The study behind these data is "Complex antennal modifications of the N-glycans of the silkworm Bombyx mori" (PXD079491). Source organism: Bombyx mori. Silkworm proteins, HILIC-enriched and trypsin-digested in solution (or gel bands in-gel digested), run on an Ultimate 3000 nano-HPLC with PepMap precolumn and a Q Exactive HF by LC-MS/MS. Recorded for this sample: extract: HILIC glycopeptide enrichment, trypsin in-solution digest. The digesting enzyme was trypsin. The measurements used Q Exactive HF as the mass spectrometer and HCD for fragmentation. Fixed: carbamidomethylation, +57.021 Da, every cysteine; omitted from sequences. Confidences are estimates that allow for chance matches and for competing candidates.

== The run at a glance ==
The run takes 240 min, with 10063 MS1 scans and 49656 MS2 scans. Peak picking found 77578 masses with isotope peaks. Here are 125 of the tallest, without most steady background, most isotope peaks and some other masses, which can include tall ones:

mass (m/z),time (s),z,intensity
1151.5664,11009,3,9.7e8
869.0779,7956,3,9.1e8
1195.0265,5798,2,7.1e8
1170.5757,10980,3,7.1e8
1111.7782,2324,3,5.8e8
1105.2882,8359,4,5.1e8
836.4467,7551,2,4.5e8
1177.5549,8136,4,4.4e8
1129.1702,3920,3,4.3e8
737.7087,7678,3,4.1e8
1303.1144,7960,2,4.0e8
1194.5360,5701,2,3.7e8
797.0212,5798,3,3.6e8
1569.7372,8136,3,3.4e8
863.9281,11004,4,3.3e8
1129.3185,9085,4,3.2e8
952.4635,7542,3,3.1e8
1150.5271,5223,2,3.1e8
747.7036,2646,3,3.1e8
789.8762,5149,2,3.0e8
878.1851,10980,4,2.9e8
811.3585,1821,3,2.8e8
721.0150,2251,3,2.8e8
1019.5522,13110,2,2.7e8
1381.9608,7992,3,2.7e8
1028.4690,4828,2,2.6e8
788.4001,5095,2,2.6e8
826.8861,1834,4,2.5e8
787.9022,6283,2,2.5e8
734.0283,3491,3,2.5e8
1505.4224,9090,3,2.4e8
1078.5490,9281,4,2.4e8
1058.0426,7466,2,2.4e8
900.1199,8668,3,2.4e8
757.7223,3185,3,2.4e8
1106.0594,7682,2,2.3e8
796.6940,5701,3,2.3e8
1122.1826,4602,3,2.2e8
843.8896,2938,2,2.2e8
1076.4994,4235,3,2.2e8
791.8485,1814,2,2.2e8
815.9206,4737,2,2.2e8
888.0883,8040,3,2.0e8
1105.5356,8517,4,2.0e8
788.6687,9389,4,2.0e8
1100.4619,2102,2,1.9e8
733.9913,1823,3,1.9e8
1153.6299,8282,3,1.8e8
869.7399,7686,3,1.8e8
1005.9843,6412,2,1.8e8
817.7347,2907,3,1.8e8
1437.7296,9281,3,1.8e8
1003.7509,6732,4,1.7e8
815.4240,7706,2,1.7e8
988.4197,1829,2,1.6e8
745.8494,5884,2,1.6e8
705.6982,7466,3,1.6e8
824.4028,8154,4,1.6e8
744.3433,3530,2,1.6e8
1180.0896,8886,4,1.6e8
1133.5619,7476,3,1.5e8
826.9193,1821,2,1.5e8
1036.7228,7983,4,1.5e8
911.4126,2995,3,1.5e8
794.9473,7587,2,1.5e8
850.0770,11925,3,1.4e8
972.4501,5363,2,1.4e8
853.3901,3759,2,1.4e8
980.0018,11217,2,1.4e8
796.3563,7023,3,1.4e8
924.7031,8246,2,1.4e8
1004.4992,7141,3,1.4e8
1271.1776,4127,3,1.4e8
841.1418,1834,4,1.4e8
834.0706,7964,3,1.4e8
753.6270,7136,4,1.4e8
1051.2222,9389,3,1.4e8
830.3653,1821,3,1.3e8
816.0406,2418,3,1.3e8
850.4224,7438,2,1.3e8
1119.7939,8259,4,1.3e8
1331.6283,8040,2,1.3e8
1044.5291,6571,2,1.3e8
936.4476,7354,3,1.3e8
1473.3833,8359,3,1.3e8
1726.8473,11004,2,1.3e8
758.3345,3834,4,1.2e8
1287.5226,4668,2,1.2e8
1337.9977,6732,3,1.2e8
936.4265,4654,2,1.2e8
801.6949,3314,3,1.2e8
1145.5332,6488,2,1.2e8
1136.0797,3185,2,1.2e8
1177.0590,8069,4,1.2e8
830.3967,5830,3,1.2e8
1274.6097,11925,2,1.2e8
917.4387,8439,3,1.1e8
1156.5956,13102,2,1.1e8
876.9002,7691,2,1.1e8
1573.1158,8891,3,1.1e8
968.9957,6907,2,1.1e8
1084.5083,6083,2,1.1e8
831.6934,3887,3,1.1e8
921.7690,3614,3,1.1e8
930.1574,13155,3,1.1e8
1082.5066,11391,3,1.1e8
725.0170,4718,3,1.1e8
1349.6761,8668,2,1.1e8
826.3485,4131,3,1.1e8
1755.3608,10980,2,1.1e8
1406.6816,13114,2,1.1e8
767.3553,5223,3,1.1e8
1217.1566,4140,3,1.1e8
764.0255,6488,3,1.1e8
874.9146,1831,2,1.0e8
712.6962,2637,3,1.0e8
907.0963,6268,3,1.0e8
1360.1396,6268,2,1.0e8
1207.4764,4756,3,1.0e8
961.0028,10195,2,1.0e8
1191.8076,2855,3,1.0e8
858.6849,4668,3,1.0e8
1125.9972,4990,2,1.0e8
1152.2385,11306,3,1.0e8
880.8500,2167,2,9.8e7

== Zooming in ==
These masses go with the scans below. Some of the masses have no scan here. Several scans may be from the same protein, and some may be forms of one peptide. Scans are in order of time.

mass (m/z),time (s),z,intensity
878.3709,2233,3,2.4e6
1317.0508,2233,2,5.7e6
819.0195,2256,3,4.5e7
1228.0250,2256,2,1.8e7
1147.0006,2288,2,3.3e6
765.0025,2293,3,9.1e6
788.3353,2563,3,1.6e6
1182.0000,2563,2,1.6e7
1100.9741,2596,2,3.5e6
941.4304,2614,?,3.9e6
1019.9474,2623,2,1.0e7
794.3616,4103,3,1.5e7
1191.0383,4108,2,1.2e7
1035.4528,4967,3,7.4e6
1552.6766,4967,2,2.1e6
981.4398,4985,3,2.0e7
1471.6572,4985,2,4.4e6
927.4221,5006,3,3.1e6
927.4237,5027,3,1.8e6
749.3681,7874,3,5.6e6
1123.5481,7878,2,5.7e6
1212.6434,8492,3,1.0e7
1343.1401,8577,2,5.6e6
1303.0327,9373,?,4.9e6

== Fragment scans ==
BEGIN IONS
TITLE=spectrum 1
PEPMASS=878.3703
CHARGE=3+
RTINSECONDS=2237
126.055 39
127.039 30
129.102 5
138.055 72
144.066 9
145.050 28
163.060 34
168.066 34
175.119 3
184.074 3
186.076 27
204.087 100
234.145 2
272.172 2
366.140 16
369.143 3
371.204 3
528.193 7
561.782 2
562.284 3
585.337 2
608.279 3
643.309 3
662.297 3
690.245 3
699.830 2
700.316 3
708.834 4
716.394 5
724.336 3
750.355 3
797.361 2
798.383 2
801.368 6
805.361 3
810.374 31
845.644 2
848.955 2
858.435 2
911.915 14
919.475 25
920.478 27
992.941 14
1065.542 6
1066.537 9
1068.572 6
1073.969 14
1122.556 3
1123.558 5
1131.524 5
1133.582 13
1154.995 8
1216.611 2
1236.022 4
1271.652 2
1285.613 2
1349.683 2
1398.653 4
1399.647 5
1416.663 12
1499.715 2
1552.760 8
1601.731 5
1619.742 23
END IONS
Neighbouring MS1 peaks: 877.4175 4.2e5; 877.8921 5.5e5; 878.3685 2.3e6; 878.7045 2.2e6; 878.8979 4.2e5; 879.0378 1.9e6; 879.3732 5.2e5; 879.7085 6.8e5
Putative peptide: ESLDN[+1216.4229]GTDTIHSK
Estimated confidence: highly likely, 90%
Source protein: Laminin subunit alpha (A0A8R2LYW9)
Assignments:
204.087 HexNAc oxonium
138.055 HexNAc fragment oxonium
168.066 HexNAc-2H2O oxonium
810.374 Y1++
186.076 HexNAc-H2O oxonium
1619.742 Y1
366.140 HexHexNAc oxonium
1073.969 Y4++
911.915 Y2++
992.941 Y3++
1416.663 Y0
144.066 HexNAc fragment oxonium
1154.995 Y5++
528.193 Hex2HexNAc oxonium
129.102 y1-H2O
708.834 Y0++
608.279 Y2+++
662.297 Y3+++
371.204 y3
858.435 y8
234.145 y2
585.337 y5

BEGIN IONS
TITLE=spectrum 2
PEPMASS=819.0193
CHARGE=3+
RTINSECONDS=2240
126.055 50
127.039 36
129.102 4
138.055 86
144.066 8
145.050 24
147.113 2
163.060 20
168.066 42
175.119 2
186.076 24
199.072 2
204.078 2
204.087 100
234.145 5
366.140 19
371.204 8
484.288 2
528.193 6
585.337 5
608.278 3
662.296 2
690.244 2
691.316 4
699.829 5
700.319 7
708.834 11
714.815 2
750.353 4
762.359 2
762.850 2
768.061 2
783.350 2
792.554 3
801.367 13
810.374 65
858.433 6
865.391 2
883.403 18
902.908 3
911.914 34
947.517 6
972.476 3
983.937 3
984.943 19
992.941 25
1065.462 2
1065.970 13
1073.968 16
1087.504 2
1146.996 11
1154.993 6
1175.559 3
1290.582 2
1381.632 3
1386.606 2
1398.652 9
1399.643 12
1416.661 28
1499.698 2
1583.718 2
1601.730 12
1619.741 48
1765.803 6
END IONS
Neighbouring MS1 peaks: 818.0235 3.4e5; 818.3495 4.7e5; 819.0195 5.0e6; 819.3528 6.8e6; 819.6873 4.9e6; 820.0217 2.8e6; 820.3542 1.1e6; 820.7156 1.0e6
Putative peptide: ESLDN[+1038.3751]GTDTIHSK
Estimated confidence: highly likely, 90%
Source protein: Laminin subunit alpha (A0A8R2LYW9)
Assignments:
204.087 HexNAc oxonium
138.055 HexNAc fragment oxonium
810.374 Y1++
1619.741 Y1
168.066 HexNAc-2H2O oxonium
911.914 Y2++
1416.661 Y0
992.941 Y3++
186.076 HexNAc-H2O oxonium
366.140 HexHexNAc oxonium
984.943 Y2+Fuc++
883.403 Y1+Fuc++
1073.968 Y4++
708.834 Y0++
371.204 y3
144.066 HexNAc fragment oxonium
528.193 Hex2HexNAc oxonium
1765.803 Y1+Fuc
1154.993 Y5++
858.433 y8
234.145 y2
585.337 y5
129.102 y1-H2O
972.476 y9
608.278 Y2+++
147.113 y1
662.296 Y3+++
1087.504 y10
484.288 y4
199.072 b2-H2O

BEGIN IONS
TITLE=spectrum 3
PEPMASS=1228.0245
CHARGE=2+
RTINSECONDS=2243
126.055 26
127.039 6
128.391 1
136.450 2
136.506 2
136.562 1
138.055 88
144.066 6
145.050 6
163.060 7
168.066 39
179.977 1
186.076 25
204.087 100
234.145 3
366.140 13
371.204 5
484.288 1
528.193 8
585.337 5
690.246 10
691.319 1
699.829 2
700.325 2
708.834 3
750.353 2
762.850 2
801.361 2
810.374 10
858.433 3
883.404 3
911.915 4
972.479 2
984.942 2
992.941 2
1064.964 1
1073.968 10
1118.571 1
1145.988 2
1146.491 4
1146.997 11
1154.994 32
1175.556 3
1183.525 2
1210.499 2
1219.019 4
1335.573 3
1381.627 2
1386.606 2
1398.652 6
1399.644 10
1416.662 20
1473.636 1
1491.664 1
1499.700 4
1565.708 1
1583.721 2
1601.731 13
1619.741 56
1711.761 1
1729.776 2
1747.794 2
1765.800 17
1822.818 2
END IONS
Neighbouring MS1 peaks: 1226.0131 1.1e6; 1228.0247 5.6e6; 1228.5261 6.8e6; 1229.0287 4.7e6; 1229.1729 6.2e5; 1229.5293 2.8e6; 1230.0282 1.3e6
Putative peptide: ESLDN[+1038.3751]GTDTIHSK
Estimated confidence: highly likely, 90%
Source protein: Laminin subunit alpha (A0A8R2LYW9)
Assignments:
204.087 HexNAc oxonium
138.055 HexNAc fragment oxonium
1619.741 Y1
168.066 HexNAc-2H2O oxonium
1154.994 Y5++
186.076 HexNAc-H2O oxonium
1416.662 Y0
1765.800 Y1+Fuc
366.140 HexHexNAc oxonium
1073.968 Y4++
810.374 Y1++
528.193 Hex2HexNAc oxonium
144.066 HexNAc fragment oxonium
371.204 y3
585.337 y5
911.915 Y2++
858.433 y8
708.834 Y0++
883.404 Y1+Fuc++
234.145 y2
1822.818 Y2
992.941 Y3++
972.479 y9
984.942 Y2+Fuc++
1183.525 b11
484.288 y4

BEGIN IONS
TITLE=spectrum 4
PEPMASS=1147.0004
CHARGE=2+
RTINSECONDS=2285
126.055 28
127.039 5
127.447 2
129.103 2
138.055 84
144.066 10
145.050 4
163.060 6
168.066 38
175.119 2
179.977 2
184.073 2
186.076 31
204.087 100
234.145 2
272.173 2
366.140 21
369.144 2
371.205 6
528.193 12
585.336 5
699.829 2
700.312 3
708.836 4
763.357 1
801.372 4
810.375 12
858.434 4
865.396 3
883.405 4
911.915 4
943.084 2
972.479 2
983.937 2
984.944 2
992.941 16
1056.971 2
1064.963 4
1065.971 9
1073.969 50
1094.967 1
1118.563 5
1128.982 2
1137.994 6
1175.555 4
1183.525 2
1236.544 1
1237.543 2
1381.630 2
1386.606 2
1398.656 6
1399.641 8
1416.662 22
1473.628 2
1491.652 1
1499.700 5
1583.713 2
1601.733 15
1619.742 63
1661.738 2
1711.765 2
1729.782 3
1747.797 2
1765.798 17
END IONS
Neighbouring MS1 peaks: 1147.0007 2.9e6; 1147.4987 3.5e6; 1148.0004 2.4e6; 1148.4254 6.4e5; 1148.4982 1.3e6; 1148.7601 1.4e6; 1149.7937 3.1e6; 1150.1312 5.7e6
Putative peptide: ESLDN[+876.3223]GTDTIHSK
Estimated confidence: highly likely, 90%
Source protein: Laminin subunit alpha (A0A8R2LYW9)
Assignments:
204.087 HexNAc oxonium
138.055 HexNAc fragment oxonium
1619.742 Y1
1073.969 Y4++
168.066 HexNAc-2H2O oxonium
186.076 HexNAc-H2O oxonium
1416.662 Y0
366.140 HexHexNAc oxonium
1765.798 Y1+Fuc
992.941 Y3++
528.193 Hex2HexNAc oxonium
810.375 Y1++
144.066 HexNAc fragment oxonium
371.205 y3
585.336 y5
911.915 Y2++
708.836 Y0++
883.405 Y1+Fuc++
858.434 y8
984.944 Y2+Fuc++
972.479 y9
1183.525 b11
234.145 y2
129.103 y1-H2O

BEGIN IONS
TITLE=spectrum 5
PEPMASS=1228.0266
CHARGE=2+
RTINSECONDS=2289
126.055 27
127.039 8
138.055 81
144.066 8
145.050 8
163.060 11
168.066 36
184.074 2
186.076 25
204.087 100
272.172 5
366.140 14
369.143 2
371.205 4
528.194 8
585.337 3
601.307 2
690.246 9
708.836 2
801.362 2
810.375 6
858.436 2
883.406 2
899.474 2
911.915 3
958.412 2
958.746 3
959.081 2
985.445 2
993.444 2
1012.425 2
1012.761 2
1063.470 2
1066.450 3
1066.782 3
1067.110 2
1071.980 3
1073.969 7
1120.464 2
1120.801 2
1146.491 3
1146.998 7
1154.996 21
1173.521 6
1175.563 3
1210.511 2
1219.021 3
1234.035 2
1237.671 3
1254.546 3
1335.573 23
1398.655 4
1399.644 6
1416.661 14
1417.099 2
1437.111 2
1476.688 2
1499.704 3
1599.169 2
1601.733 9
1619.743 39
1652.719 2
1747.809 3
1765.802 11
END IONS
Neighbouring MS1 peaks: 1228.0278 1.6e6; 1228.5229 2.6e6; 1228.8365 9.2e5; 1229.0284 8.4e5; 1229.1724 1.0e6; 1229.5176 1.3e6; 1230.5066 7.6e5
Putative peptide: ESLDN[+1038.3751]GTDTIHSK
Estimated confidence: highly likely, 90%
Source protein: Laminin subunit alpha (A0A8R2LYW9)
Assignments:
204.087 HexNAc oxonium
138.055 HexNAc fragment oxonium
1619.743 Y1
168.066 HexNAc-2H2O oxonium
186.076 HexNAc-H2O oxonium
1154.996 Y5++
366.140 HexHexNAc oxonium
1416.661 Y0
1765.802 Y1+Fuc
528.194 Hex2HexNAc oxonium
144.066 HexNAc fragment oxonium
1073.969 Y4++
810.375 Y1++
371.205 y3
585.337 y5
911.915 Y2++
858.436 y8
883.406 Y1+Fuc++
708.836 Y0++

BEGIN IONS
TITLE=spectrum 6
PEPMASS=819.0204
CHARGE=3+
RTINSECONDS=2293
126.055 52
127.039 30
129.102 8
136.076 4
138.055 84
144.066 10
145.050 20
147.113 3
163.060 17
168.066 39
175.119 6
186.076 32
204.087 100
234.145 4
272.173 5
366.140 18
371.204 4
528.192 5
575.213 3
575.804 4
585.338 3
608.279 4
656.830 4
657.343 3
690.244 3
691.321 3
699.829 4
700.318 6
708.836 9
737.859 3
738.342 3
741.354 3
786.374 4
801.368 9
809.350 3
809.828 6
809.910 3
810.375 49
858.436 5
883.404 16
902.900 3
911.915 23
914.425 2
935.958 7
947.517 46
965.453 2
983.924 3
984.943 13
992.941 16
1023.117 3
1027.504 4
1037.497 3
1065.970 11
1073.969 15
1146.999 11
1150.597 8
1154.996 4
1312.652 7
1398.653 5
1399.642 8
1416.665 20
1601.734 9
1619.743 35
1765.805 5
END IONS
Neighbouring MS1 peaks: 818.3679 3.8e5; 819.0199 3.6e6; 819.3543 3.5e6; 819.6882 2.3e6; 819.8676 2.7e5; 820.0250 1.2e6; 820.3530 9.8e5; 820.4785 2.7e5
Putative peptide: ESLDN[+1038.3751]GTDTIHSK
Estimated confidence: highly likely, 90%
Source protein: Laminin subunit alpha (A0A8R2LYW9)
Assignments:
204.087 HexNAc oxonium
138.055 HexNAc fragment oxonium
810.375 Y1++
168.066 HexNAc-2H2O oxonium
1619.743 Y1
186.076 HexNAc-H2O oxonium
911.915 Y2++
1416.665 Y0
366.140 HexHexNAc oxonium
992.941 Y3++
883.404 Y1+Fuc++
1073.969 Y4++
984.943 Y2+Fuc++
144.066 HexNAc fragment oxonium
708.836 Y0++
129.102 y1-H2O
528.192 Hex2HexNAc oxonium
1765.805 Y1+Fuc
858.436 y8
371.204 y3
608.279 Y2+++
1154.996 Y5++
234.145 y2
147.113 y1
585.338 y5

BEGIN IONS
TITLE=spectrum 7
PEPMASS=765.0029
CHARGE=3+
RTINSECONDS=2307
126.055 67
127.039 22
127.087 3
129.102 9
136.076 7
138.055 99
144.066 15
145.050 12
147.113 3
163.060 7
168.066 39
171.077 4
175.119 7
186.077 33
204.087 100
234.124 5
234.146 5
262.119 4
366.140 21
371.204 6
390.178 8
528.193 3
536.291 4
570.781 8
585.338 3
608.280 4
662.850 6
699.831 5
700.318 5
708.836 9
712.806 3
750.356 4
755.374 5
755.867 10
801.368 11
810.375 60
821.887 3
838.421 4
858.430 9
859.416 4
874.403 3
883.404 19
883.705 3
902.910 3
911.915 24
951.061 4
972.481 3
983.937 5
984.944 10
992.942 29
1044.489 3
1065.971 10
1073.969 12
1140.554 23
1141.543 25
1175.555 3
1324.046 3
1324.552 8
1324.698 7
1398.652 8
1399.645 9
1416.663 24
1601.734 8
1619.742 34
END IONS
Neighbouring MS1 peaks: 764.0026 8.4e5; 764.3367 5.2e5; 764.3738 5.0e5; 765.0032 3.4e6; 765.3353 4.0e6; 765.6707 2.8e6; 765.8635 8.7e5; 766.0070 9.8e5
Putative peptide: ESLDN[+876.3223]GTDTIHSK
Estimated confidence: highly likely, 90%
Source protein: Laminin subunit alpha (A0A8R2LYW9)
Assignments:
204.087 HexNAc oxonium
138.055 HexNAc fragment oxonium
810.375 Y1++
168.066 HexNAc-2H2O oxonium
1619.742 Y1
186.077 HexNAc-H2O oxonium
992.942 Y3++
911.915 Y2++
1416.663 Y0
366.140 HexHexNAc oxonium
883.404 Y1+Fuc++
144.066 HexNAc fragment oxonium
1073.969 Y4++
984.944 Y2+Fuc++
129.102 y1-H2O
708.836 Y0++
858.430 y8
371.204 y3
234.146 y2
608.280 Y2+++
528.193 Hex2HexNAc oxonium
585.338 y5
147.113 y1
972.481 y9

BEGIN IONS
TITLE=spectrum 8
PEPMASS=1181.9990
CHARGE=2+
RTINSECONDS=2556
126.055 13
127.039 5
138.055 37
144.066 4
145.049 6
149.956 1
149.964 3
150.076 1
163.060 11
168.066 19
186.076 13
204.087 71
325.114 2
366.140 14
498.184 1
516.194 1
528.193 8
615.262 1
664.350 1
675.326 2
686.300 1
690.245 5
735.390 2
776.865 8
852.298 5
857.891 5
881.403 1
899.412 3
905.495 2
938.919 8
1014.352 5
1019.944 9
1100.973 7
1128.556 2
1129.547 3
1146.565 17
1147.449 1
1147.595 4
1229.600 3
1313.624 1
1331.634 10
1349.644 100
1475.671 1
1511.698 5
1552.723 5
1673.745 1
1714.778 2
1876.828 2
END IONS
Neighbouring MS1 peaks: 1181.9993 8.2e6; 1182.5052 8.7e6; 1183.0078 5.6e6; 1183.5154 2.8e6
Putative peptide: EAEDAVAN[+1216.4229]VTK
Estimated confidence: highly likely, 90%
Source protein: Laminin subunit alpha (A0A8R2LYW9)
Assignments:
1349.644 Y1
204.087 HexNAc oxonium
138.055 HexNAc fragment oxonium
168.066 HexNAc-2H2O oxonium
1146.565 Y0
366.140 HexHexNAc oxonium
186.076 HexNAc-H2O oxonium
1019.944 Y5++
776.865 Y2++
528.193 Hex2HexNAc oxonium
938.919 Y4++
857.891 Y3++
1552.723 Y2
144.066 HexNAc fragment oxonium
899.412 b9
675.326 Y1++
1876.828 Y4
1714.778 Y3
498.184 b5-H2O
615.262 b6
686.300 b7
516.194 b5
881.403 b9-H2O

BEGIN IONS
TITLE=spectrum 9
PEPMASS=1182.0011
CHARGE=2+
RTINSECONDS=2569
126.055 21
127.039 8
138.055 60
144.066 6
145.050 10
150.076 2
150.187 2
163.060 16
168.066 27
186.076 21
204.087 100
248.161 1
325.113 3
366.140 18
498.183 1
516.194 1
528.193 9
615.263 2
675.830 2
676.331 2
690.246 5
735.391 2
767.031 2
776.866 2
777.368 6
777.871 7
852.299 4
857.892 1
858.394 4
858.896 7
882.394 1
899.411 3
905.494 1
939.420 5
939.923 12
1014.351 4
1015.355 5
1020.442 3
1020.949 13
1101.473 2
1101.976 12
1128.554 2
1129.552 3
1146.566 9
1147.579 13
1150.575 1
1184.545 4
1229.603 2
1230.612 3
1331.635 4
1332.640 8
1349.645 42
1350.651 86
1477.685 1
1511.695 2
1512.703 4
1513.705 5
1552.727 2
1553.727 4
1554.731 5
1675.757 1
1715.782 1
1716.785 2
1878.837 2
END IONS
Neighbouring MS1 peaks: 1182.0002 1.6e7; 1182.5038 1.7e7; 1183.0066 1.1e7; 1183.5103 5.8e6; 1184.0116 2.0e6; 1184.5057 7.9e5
Putative peptide: EAEDAVAN[+1216.4229]VTK
Estimated confidence: highly likely, 90%
Source protein: Laminin subunit alpha (A0A8R2LYW9)
Assignments:
204.087 HexNAc oxonium
138.055 HexNAc fragment oxonium
1349.645 Y1
168.066 HexNAc-2H2O oxonium
186.076 HexNAc-H2O oxonium
366.140 HexHexNAc oxonium
1146.566 Y0
528.193 Hex2HexNAc oxonium
144.066 HexNAc fragment oxonium
899.411 b9
776.866 Y2++
615.263 b6
1552.727 Y2
516.194 b5
857.892 Y3++
248.161 y2
882.394 b9-NH3
498.183 b5-H2O

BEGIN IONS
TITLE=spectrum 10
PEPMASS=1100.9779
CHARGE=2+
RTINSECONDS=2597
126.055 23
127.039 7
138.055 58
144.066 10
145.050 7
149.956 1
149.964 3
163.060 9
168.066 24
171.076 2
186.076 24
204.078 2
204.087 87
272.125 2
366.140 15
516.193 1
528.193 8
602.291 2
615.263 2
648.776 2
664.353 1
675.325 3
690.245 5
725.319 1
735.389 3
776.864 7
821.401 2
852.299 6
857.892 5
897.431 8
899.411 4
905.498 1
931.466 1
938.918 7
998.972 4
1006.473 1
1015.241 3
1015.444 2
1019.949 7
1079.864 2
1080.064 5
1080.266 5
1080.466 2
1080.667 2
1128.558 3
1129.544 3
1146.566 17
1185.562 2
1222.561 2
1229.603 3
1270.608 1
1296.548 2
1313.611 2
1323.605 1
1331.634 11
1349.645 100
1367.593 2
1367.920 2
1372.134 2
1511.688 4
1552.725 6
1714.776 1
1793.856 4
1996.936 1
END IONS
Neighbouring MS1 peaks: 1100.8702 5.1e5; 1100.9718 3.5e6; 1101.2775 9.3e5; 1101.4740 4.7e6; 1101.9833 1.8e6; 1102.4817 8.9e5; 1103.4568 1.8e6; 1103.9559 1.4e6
Putative peptide: EAEDAVAN[+1054.3700]VTK
Estimated confidence: highly likely, 90%
Source protein: Laminin subunit alpha (A0A8R2LYW9)
Assignments:
1349.645 Y1
204.087 HexNAc oxonium
138.055 HexNAc fragment oxonium
168.066 HexNAc-2H2O oxonium
186.076 HexNAc-H2O oxonium
1146.566 Y0
366.140 HexHexNAc oxonium
144.066 HexNAc fragment oxonium
528.193 Hex2HexNAc oxonium
1019.949 Y5++
938.918 Y4++
776.864 Y2++
1552.725 Y2
857.892 Y3++
899.411 b9
675.325 Y1++
615.263 b6
1714.776 Y3
516.193 b5

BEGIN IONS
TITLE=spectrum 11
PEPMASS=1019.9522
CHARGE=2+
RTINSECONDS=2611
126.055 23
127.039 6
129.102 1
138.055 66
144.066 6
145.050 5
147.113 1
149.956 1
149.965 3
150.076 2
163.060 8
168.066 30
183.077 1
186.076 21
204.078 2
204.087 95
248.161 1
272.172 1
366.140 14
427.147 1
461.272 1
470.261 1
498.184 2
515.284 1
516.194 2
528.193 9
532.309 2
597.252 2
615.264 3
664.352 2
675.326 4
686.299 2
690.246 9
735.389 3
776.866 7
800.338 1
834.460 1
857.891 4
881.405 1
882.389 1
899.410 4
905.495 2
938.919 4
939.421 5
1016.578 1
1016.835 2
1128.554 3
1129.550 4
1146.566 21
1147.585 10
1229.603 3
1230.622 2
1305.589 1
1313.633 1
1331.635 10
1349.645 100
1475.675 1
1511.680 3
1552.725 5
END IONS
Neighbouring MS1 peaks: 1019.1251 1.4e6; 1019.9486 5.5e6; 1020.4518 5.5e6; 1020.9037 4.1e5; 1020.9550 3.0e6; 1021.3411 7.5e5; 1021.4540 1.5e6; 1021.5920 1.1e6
Putative peptide: EAEDAVANVTK with an N-glycan of about 892 Da, composition not settled
Estimated confidence: highly likely, 90%
Source protein: Laminin subunit alpha (A0A8R2LYW9)
Assignments:
1349.645 Y1
204.087 HexNAc oxonium
138.055 HexNAc fragment oxonium
168.066 HexNAc-2H2O oxonium
1146.566 Y0
186.076 HexNAc-H2O oxonium
366.140 HexHexNAc oxonium
528.193 Hex2HexNAc oxonium
776.866 Y2++
144.066 HexNAc fragment oxonium
939.421 Y4++ M+1
1552.725 Y2
857.891 Y3++
938.919 Y4++
899.410 b9
675.326 Y1++
615.264 b6
516.194 b5
498.184 b5-H2O
597.252 b6-H2O
532.309 y5
686.299 b7
129.102 y1-H2O
882.389 b9-NH3
248.161 y2
427.147 b4-H2O
881.405 b9-H2O
461.272 y4
147.113 y1
515.284 y5-NH3
800.338 b8
183.077 b2-H2O

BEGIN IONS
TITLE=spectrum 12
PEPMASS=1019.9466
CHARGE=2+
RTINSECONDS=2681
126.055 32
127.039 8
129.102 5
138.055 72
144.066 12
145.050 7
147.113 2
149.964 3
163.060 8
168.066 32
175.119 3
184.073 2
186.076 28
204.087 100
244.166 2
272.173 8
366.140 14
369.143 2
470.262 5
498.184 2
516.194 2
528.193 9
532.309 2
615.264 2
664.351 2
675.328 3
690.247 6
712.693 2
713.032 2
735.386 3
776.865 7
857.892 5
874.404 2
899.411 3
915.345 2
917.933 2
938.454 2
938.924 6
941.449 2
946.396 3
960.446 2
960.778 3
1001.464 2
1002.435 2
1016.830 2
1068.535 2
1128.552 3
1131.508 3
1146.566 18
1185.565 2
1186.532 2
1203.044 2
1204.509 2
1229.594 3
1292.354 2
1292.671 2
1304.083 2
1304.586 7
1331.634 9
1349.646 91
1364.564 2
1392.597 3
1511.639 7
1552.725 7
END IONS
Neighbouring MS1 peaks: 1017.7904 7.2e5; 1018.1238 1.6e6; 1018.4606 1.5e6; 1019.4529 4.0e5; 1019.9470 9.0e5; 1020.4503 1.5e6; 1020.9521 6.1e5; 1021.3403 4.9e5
Putative peptide: EAEDAVAN[+892.3172]VTK
Estimated confidence: highly likely, 90%
Source protein: Laminin subunit alpha (A0A8R2LYW9)
Assignments:
204.087 HexNAc oxonium
1349.646 Y1
138.055 HexNAc fragment oxonium
168.066 HexNAc-2H2O oxonium
186.076 HexNAc-H2O oxonium
1146.566 Y0
366.140 HexHexNAc oxonium
144.066 HexNAc fragment oxonium
528.193 Hex2HexNAc oxonium
776.865 Y2++
1552.725 Y2
938.924 Y4++
857.892 Y3++
129.102 y1-H2O
675.328 Y1++
899.411 b9
147.113 y1
498.184 b5-H2O
516.194 b5
615.264 b6
532.309 y5

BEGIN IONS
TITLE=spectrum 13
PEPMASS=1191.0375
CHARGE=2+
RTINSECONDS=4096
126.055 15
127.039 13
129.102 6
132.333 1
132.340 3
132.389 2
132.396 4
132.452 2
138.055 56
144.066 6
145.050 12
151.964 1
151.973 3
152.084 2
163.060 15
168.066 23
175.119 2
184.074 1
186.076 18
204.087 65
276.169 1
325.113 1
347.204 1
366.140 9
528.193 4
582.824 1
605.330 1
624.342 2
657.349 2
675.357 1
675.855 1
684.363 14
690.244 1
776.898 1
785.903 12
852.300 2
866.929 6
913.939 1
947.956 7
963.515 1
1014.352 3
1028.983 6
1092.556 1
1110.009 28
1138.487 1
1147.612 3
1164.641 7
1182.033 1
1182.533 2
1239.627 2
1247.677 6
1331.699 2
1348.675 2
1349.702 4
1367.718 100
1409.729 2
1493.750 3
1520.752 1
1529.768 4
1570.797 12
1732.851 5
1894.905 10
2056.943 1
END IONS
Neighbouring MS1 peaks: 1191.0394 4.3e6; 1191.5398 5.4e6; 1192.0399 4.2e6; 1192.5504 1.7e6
Putative peptide: KFESLVN[+1216.4229]ATR
Estimated confidence: highly likely, 90%
Source protein: Laminin subunit alpha (A0A8R2LYW9)
Assignments:
1367.718 Y1
204.087 HexNAc oxonium
138.055 HexNAc fragment oxonium
168.066 HexNAc-2H2O oxonium
186.076 HexNAc-H2O oxonium
684.363 Y1++
785.903 Y2++
1570.797 Y2
1894.905 Y4
366.140 HexHexNAc oxonium
947.956 Y4++
1164.641 Y0
1028.983 Y5++
866.929 Y3++
144.066 HexNAc fragment oxonium
1732.851 Y3
528.193 Hex2HexNAc oxonium
175.119 y1
582.824 Y0++
2056.943 Y5
276.169 b2
347.204 y3
605.330 b5

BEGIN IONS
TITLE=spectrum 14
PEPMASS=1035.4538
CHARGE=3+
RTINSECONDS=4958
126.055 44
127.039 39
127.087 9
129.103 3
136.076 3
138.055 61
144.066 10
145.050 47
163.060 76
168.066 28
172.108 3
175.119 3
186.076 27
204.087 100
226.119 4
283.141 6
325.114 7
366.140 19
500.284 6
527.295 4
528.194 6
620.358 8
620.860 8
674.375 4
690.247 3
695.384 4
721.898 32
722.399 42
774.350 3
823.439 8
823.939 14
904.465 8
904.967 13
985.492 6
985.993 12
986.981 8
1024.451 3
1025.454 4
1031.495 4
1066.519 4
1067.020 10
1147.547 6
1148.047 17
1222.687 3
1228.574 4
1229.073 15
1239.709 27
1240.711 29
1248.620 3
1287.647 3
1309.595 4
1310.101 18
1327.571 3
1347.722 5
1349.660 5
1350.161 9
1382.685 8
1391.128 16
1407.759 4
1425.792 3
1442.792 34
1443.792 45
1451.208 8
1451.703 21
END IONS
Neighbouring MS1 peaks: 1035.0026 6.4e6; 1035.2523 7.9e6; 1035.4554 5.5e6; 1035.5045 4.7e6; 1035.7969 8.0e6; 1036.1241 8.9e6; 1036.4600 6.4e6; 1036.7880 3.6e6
Putative peptide: no reliable match

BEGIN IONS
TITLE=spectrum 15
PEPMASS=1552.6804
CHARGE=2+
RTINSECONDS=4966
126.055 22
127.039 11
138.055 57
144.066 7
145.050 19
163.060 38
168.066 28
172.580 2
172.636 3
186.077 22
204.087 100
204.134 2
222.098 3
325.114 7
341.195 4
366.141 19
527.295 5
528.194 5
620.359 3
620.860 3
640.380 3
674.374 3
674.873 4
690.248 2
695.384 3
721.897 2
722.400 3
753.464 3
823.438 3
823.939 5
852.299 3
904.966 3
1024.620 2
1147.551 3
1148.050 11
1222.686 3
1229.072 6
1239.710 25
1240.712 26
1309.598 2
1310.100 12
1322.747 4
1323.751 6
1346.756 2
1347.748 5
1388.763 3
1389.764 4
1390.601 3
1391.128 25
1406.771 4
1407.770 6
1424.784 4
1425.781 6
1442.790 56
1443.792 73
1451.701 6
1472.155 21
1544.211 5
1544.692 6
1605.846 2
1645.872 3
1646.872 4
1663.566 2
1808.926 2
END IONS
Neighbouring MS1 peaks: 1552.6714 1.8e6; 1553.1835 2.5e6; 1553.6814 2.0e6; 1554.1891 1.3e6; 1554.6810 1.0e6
Putative peptide: N[+1864.6342]TTGLLLSVHGK
Estimated confidence: highly likely, 90%
Source protein: Laminin subunit alpha (A0A8R2LYW9)
Assignments:
204.087 HexNAc oxonium
1443.792 Y1 M+1
138.055 HexNAc fragment oxonium
1442.790 Y1
168.066 HexNAc-2H2O oxonium
1240.712 Y0 M+1
1239.710 Y0
186.077 HexNAc-H2O oxonium
366.141 HexHexNAc oxonium
144.066 HexNAc fragment oxonium
528.194 Hex2HexNAc oxonium
823.939 Y2++ M+1
527.295 y5
1646.872 Y2 M+1
341.195 y3
640.380 y6
620.860 Y0++ M+1
722.400 Y1++ M+1
620.359 Y0++
1645.872 Y2
753.464 y7
823.438 Y2++
1024.620 y10
721.897 Y1++
204.134 y2

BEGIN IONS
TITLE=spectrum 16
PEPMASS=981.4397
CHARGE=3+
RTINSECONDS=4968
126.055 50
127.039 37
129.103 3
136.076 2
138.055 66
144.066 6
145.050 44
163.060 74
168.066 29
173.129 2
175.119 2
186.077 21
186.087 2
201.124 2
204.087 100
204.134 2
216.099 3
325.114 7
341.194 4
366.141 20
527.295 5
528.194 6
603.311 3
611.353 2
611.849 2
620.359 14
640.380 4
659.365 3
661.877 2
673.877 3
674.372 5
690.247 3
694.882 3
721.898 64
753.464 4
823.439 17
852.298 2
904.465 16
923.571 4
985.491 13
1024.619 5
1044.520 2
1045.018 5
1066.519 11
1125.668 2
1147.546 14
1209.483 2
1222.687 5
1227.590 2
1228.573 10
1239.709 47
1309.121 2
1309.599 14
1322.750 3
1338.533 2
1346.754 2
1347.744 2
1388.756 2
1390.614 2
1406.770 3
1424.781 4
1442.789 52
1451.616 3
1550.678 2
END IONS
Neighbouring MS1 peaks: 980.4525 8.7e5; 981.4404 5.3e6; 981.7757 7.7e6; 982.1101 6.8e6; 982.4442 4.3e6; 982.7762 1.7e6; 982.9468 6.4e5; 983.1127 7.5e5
Putative peptide: N[+1702.5813]TTGLLLSVHGK
Estimated confidence: highly likely, 90%
Source protein: Laminin subunit alpha (A0A8R2LYW9)
Assignments:
204.087 HexNAc oxonium
138.055 HexNAc fragment oxonium
721.898 Y1++
1442.789 Y1
1239.709 Y0
168.066 HexNAc-2H2O oxonium
186.077 HexNAc-H2O oxonium
366.141 HexHexNAc oxonium
823.439 Y2++
904.465 Y3++
620.359 Y0++
985.491 Y4++
1066.519 Y5++
528.194 Hex2HexNAc oxonium
144.066 HexNAc fragment oxonium
1024.619 y10
527.295 y5
923.571 y9
753.464 y7
341.194 y3
640.380 y6
603.311 Y3+++
129.103 y1-H2O
216.099 b2
204.134 y2
201.124 int LS
1125.668 y11
173.129 int LS-CO

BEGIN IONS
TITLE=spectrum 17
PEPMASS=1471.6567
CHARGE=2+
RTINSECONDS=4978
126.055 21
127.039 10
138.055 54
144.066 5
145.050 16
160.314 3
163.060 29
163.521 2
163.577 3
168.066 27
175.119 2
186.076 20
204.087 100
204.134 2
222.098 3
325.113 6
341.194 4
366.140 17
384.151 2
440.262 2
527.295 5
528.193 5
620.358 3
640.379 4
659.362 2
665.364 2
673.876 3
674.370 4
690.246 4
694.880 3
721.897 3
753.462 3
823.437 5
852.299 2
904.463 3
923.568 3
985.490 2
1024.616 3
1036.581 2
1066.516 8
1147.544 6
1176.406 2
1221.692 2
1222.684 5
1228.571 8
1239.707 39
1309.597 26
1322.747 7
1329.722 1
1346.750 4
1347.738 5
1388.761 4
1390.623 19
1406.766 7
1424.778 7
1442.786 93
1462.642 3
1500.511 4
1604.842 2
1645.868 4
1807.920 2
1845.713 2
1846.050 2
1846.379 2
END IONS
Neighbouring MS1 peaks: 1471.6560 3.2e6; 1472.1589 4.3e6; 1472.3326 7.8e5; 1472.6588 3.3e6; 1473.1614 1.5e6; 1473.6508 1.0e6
Putative peptide: N[+1702.5813]TTGLLLSVHGK
Estimated confidence: highly likely, 90%
Source protein: Laminin subunit alpha (A0A8R2LYW9)
Assignments:
204.087 HexNAc oxonium
1442.786 Y1
138.055 HexNAc fragment oxonium
1239.707 Y0
168.066 HexNAc-2H2O oxonium
186.076 HexNAc-H2O oxonium
366.140 HexHexNAc oxonium
1066.516 Y5++
144.066 HexNAc fragment oxonium
527.295 y5
823.437 Y2++
528.193 Hex2HexNAc oxonium
1645.868 Y2
341.194 y3
640.379 y6
721.897 Y1++
620.358 Y0++
753.462 y7
1024.616 y10
904.463 Y3++
923.568 y9
985.490 Y4++
1807.920 Y3
204.134 y2
1036.581 b10
440.262 y4

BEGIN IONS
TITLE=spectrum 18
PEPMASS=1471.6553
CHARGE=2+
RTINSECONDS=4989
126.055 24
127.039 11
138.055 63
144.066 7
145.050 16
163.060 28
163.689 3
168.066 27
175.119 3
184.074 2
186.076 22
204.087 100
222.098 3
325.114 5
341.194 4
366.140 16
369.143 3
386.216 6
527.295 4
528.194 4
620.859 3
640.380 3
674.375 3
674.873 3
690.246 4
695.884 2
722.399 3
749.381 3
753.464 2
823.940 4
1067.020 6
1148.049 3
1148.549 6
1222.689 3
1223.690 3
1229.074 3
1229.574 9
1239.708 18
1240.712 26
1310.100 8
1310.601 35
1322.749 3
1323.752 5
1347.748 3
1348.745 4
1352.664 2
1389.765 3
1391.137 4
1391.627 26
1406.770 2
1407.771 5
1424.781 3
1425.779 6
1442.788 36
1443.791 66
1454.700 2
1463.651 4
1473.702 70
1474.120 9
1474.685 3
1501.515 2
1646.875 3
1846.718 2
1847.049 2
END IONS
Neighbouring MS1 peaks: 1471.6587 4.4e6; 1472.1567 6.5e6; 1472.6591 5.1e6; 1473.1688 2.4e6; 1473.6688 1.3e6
Putative peptide: N[+1702.5813]TTGLLLSVHGK
Estimated confidence: highly likely, 90%
Source protein: Laminin subunit alpha (A0A8R2LYW9)
Assignments:
204.087 HexNAc oxonium
138.055 HexNAc fragment oxonium
1442.788 Y1
168.066 HexNAc-2H2O oxonium
1240.712 Y0 M+1
186.076 HexNAc-H2O oxonium
1239.708 Y0
366.140 HexHexNAc oxonium
144.066 HexNAc fragment oxonium
527.295 y5
528.194 Hex2HexNAc oxonium
341.194 y3
640.380 y6
753.464 y7

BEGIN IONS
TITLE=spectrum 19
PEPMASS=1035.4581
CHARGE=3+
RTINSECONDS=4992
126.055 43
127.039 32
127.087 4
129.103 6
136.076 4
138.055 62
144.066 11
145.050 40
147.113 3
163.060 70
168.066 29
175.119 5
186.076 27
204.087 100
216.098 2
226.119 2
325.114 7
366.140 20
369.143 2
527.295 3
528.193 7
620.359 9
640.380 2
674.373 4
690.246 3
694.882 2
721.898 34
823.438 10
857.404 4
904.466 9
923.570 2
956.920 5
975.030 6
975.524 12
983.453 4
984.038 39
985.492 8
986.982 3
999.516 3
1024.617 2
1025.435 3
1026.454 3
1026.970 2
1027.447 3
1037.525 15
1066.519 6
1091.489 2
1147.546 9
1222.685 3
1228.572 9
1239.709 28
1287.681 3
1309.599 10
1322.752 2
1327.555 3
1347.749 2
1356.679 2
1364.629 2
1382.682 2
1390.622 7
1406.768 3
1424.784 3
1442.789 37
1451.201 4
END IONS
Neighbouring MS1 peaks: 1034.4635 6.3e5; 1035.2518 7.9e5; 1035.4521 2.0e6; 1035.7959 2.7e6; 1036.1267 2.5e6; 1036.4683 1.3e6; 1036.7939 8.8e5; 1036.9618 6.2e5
Putative peptide: N[+1864.6342]TTGLLLSVHGK
Estimated confidence: highly likely, 90%
Source protein: Laminin subunit alpha (A0A8R2LYW9)
Assignments:
204.087 HexNAc oxonium
138.055 HexNAc fragment oxonium
1442.789 Y1
721.898 Y1++
168.066 HexNAc-2H2O oxonium
1239.709 Y0
186.076 HexNAc-H2O oxonium
366.140 HexHexNAc oxonium
144.066 HexNAc fragment oxonium
823.438 Y2++
904.466 Y3++
620.359 Y0++
985.492 Y4++
528.193 Hex2HexNAc oxonium
1066.519 Y5++
129.103 y1-H2O
527.295 y5
147.113 y1
1024.617 y10
923.570 y9
216.098 b2
640.380 y6

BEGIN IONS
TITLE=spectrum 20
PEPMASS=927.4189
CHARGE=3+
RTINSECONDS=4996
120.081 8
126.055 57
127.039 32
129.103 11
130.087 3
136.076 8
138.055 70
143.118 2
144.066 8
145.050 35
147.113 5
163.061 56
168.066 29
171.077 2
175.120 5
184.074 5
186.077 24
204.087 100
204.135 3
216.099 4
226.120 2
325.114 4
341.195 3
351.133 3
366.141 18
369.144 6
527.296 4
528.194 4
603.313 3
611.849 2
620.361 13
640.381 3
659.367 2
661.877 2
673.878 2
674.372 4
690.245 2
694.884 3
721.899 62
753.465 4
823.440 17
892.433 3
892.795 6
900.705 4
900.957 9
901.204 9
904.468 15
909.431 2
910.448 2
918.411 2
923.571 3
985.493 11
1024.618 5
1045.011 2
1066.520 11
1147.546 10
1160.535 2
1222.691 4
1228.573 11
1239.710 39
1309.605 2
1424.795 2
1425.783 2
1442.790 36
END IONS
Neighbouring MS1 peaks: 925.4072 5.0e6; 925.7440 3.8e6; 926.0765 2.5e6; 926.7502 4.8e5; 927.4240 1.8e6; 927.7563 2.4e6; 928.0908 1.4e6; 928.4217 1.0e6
Putative peptide: N[+1540.5285]TTGLLLSVHGK
Estimated confidence: highly likely, 90%
Source protein: Laminin subunit alpha (A0A8R2LYW9)
Assignments:
204.087 HexNAc oxonium
138.055 HexNAc fragment oxonium
721.899 Y1++
1239.710 Y0
1442.790 Y1
168.066 HexNAc-2H2O oxonium
186.077 HexNAc-H2O oxonium
366.141 HexHexNAc oxonium
823.440 Y2++
904.468 Y3++
620.361 Y0++
985.493 Y4++
1066.520 Y5++
129.103 y1-H2O
144.066 HexNAc fragment oxonium
147.113 y1
1024.618 y10
528.194 Hex2HexNAc oxonium
527.296 y5
216.099 b2
753.465 y7
923.571 y9
341.195 y3
640.381 y6
603.313 Y3+++
130.087 y1-NH3
204.135 y2

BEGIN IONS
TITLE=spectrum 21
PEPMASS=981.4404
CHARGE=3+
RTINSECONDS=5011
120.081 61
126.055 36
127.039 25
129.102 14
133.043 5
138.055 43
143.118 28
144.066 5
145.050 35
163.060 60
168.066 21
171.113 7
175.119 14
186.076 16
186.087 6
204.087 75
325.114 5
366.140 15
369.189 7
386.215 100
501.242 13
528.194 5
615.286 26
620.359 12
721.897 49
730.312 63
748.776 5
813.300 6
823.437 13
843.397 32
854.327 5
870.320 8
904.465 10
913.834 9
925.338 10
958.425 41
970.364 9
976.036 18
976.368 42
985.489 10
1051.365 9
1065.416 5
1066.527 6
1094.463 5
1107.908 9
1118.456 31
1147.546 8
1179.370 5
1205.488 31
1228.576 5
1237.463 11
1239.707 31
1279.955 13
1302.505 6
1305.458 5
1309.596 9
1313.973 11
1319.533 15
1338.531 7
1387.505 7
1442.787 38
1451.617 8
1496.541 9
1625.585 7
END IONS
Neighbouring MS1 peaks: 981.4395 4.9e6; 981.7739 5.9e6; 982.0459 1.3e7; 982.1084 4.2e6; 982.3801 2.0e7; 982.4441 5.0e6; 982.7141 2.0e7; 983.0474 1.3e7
Putative peptide: unassigned

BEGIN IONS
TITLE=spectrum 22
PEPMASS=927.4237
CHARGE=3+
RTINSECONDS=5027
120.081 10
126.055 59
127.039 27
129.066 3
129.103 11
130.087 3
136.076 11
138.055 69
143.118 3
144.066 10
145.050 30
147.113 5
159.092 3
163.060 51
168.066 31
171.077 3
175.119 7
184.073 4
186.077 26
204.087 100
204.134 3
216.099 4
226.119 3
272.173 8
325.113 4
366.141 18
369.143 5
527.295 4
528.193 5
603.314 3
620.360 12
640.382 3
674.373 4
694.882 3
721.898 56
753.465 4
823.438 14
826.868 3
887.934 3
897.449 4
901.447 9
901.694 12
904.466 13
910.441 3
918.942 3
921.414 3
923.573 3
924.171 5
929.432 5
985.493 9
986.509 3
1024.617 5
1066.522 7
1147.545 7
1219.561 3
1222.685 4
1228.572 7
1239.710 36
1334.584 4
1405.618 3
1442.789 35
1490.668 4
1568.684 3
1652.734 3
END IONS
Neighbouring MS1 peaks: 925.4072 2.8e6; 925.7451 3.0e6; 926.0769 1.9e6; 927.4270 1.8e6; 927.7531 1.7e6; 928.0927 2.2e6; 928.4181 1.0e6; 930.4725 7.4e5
Putative peptide: NTTGLLLSVHGK with an N-glycan of about 1541 Da, composition not settled
Estimated confidence: highly likely, 90%
Source protein: Laminin subunit alpha (A0A8R2LYW9)
Assignments:
204.087 HexNAc oxonium
138.055 HexNAc fragment oxonium
721.898 Y1++
1239.710 Y0
1442.789 Y1
168.066 HexNAc-2H2O oxonium
186.077 HexNAc-H2O oxonium
366.141 HexHexNAc oxonium
823.438 Y2++
904.466 Y3++
620.360 Y0++
129.103 y1-H2O
144.066 HexNAc fragment oxonium
985.493 Y4++
1066.522 Y5++
528.193 Hex2HexNAc oxonium
147.113 y1
1024.617 y10
216.099 b2
527.295 y5
753.465 y7
923.573 y9
640.382 y6
603.314 Y3+++
204.134 y2
130.087 y1-NH3

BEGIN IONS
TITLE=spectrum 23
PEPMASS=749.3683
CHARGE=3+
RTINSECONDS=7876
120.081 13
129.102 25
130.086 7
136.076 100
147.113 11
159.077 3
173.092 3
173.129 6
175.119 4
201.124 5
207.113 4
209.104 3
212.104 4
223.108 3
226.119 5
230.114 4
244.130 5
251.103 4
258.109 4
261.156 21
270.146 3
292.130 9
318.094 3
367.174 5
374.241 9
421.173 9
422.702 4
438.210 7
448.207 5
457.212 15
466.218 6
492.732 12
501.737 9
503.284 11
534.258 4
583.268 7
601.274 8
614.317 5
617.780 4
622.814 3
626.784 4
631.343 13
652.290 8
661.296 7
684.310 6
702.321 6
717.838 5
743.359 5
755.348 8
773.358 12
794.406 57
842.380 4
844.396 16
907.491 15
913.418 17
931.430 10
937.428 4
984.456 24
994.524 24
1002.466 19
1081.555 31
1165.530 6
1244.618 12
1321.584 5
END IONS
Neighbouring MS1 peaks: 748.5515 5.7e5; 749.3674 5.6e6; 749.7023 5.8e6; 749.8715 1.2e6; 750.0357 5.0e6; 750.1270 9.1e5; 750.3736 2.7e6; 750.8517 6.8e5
Putative peptide: TQHAYTAASAYSSIYQEINK
Estimated confidence: almost certain, 99%
Source protein: Laminin subunit alpha (A0A8R2LYW9)
Assignments:
136.076 immonium Y
794.406 y6
1081.555 y9
129.102 y1-H2O
984.456 b10-H2O
994.524 y8
261.156 y2
1002.466 b10
913.418 b9-H2O
844.396 b8
907.491 y7
457.212 b9-H2O++
631.343 y5
1244.618 y10
773.358 b7
492.732 b10-H2O++
503.284 y4
147.113 y1
931.430 b9
421.173 int YQE
292.130 int YQ
374.241 y3
501.737 b10++
755.348 b7-H2O
601.274 b5
583.268 b11++
438.210 b4
130.086 y1-NH3
661.296 b13-H2O++
702.321 b6
1165.530 b11
173.129 int SI-CO
466.218 b9++
684.310 b6-H2O
367.174 b3
743.359 precursor-H2O+++
717.838 b14-H2O++
614.317 y5-NH3
244.130 y2-NH3
201.124 int SI
1321.584 b13-H2O
212.104 b2-H2O
617.780 b12-H2O++
258.109 int QE
626.784 b12++
534.258 int IYQE
422.702 b8++
251.103 int YS
230.114 b2
159.077 int AS
223.108 int YS-CO
209.104 int HA
173.092 int TA
622.814 y10++

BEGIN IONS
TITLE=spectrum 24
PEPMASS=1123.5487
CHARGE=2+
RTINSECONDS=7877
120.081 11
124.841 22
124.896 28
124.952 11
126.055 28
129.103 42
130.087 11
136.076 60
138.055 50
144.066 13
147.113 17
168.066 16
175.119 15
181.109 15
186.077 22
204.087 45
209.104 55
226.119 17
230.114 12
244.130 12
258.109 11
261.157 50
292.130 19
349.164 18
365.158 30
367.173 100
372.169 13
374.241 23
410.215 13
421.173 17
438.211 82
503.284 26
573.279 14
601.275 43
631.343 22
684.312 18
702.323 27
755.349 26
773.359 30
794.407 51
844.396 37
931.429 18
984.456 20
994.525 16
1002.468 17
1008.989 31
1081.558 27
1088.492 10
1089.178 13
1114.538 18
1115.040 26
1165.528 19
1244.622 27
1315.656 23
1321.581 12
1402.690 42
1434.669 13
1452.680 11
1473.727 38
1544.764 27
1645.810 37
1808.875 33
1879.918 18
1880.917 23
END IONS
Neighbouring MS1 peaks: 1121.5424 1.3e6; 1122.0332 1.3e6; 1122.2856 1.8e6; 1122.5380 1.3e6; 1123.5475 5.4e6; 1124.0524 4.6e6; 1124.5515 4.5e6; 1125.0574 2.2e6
The same neutral mass as scan 23, in a different charge state and at about the same time. Recurring here: scan 23's y2, y3, y4, y5, y6, y8, y9 and y10.
Putative peptide: TQHAYTAASAYSSIYQEINK
Estimated confidence: almost certain, 99%
Source protein: Laminin subunit alpha (A0A8R2LYW9)
Assignments:
367.173 b3
438.211 b4
136.076 immonium Y
209.104 int HA
794.407 y6
261.157 y2
601.275 b5
1402.690 y12
129.103 y1-H2O
1473.727 y13
1645.810 y15
844.396 b8
1808.875 y16
1008.989 y18++
773.359 b7
1544.764 y14
1244.622 y10
1081.558 y9
702.323 b6
1115.040 precursor-NH3++
755.349 b7-H2O
503.284 y4
1315.656 y11
374.241 y3
1880.917 y17 M+1
631.343 y5
984.456 b10-H2O
1165.528 b11
292.130 int YQ
684.312 b6-H2O
349.164 b3-H2O
1879.918 y17
931.429 b9
1114.538 precursor-H2O++
421.173 int YQE
147.113 y1
1002.468 b10
994.525 y8
181.109 int HA-CO
573.279 a5
410.215 a4
372.169 int HAY
1434.669 b14-H2O
230.114 b2
1321.581 b13-H2O
244.130 y2-NH3
130.087 y1-NH3
1452.680 b14
258.109 int QE

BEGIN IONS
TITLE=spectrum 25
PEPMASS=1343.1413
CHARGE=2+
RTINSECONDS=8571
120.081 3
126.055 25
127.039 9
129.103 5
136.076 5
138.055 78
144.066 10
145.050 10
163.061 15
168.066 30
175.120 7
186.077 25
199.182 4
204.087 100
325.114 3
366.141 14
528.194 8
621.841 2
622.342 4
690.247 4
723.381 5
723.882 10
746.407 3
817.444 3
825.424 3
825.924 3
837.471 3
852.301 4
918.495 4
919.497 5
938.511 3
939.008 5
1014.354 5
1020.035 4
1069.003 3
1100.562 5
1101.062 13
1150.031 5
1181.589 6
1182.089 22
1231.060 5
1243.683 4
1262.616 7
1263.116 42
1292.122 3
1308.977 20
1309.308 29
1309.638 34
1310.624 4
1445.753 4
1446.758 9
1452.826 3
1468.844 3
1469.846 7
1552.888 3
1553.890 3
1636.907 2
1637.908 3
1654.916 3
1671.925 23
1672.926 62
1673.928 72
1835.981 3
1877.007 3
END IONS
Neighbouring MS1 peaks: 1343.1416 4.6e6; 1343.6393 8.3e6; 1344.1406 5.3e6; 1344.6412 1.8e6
Putative peptide: LLPN[+1216.4229]LTATEEVLR
Estimated confidence: highly likely, 90%
Source protein: Laminin subunit alpha (A0A8R2LYW9)
Assignments:
204.087 HexNAc oxonium
138.055 HexNAc fragment oxonium
168.066 HexNAc-2H2O oxonium
186.077 HexNAc-H2O oxonium
1671.925 Y1
366.141 HexHexNAc oxonium
144.066 HexNAc fragment oxonium
528.194 Hex2HexNAc oxonium
175.120 y1
919.497 y8 M+1
918.495 y8
199.182 a2
817.444 y7
1468.844 Y0
746.407 y6
621.841 y11++

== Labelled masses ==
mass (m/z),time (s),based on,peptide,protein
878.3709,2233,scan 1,ESLDN[+1216.4229]GTDTIHSK,Laminin subunit alpha (A0A8R2LYW9)
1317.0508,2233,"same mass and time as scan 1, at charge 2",ESLDN[+1216.4229]GTDTIHSK,Laminin subunit alpha (A0A8R2LYW9)
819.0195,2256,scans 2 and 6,ESLDN[+1038.3751]GTDTIHSK,Laminin subunit alpha (A0A8R2LYW9)
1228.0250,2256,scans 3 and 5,ESLDN[+1038.3751]GTDTIHSK,Laminin subunit alpha (A0A8R2LYW9)
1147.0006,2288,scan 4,ESLDN[+876.3223]GTDTIHSK,Laminin subunit alpha (A0A8R2LYW9)
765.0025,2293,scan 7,ESLDN[+876.3223]GTDTIHSK,Laminin subunit alpha (A0A8R2LYW9)
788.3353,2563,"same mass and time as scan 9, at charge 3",EAEDAVAN[+1216.4229]VTK,Laminin subunit alpha (A0A8R2LYW9)
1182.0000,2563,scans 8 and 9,EAEDAVAN[+1216.4229]VTK,Laminin subunit alpha (A0A8R2LYW9)
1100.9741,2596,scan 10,EAEDAVAN[+1054.3700]VTK,Laminin subunit alpha (A0A8R2LYW9)
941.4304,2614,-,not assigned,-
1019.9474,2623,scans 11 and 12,"EAEDAVANVTK, glycosylated (about 892 Da of glycan, composition uncertain)",Laminin subunit alpha (A0A8R2LYW9)
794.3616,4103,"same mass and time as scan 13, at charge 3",KFESLVN[+1216.4229]ATR,Laminin subunit alpha (A0A8R2LYW9)
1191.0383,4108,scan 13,KFESLVN[+1216.4229]ATR,Laminin subunit alpha (A0A8R2LYW9)
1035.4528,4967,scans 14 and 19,N[+1864.6342]TTGLLLSVHGK,Laminin subunit alpha (A0A8R2LYW9)
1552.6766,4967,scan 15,N[+1864.6342]TTGLLLSVHGK,Laminin subunit alpha (A0A8R2LYW9)
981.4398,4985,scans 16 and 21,N[+1702.5813]TTGLLLSVHGK,Laminin subunit alpha (A0A8R2LYW9)
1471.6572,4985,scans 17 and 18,N[+1702.5813]TTGLLLSVHGK,Laminin subunit alpha (A0A8R2LYW9)
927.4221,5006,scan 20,N[+1540.5285]TTGLLLSVHGK,Laminin subunit alpha (A0A8R2LYW9)
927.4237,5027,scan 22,"NTTGLLLSVHGK, glycosylated (about 1541 Da of glycan, composition uncertain)",Laminin subunit alpha (A0A8R2LYW9)
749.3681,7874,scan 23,TQHAYTAASAYSSIYQEINK,Laminin subunit alpha (A0A8R2LYW9)
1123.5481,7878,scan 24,TQHAYTAASAYSSIYQEINK,Laminin subunit alpha (A0A8R2LYW9)
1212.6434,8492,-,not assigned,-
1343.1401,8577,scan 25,LLPN[+1216.4229]LTATEEVLR,Laminin subunit alpha (A0A8R2LYW9)
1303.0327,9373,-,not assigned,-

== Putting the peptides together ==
- Scans 1, 2, 3, 4, 5, 6, 7, 8, 9, 10, 11, 12, 13, 15, 16, 17, 18, 19, 20, 22, 23, 24 and 25: 6 peptides of Laminin subunit alpha (A0A8R2LYW9). These scans cover residues 2293-2302, 2441-2460, 2467-2477, 2511-2523, 2778-2790 and 3548-3559 of its 3691 residues.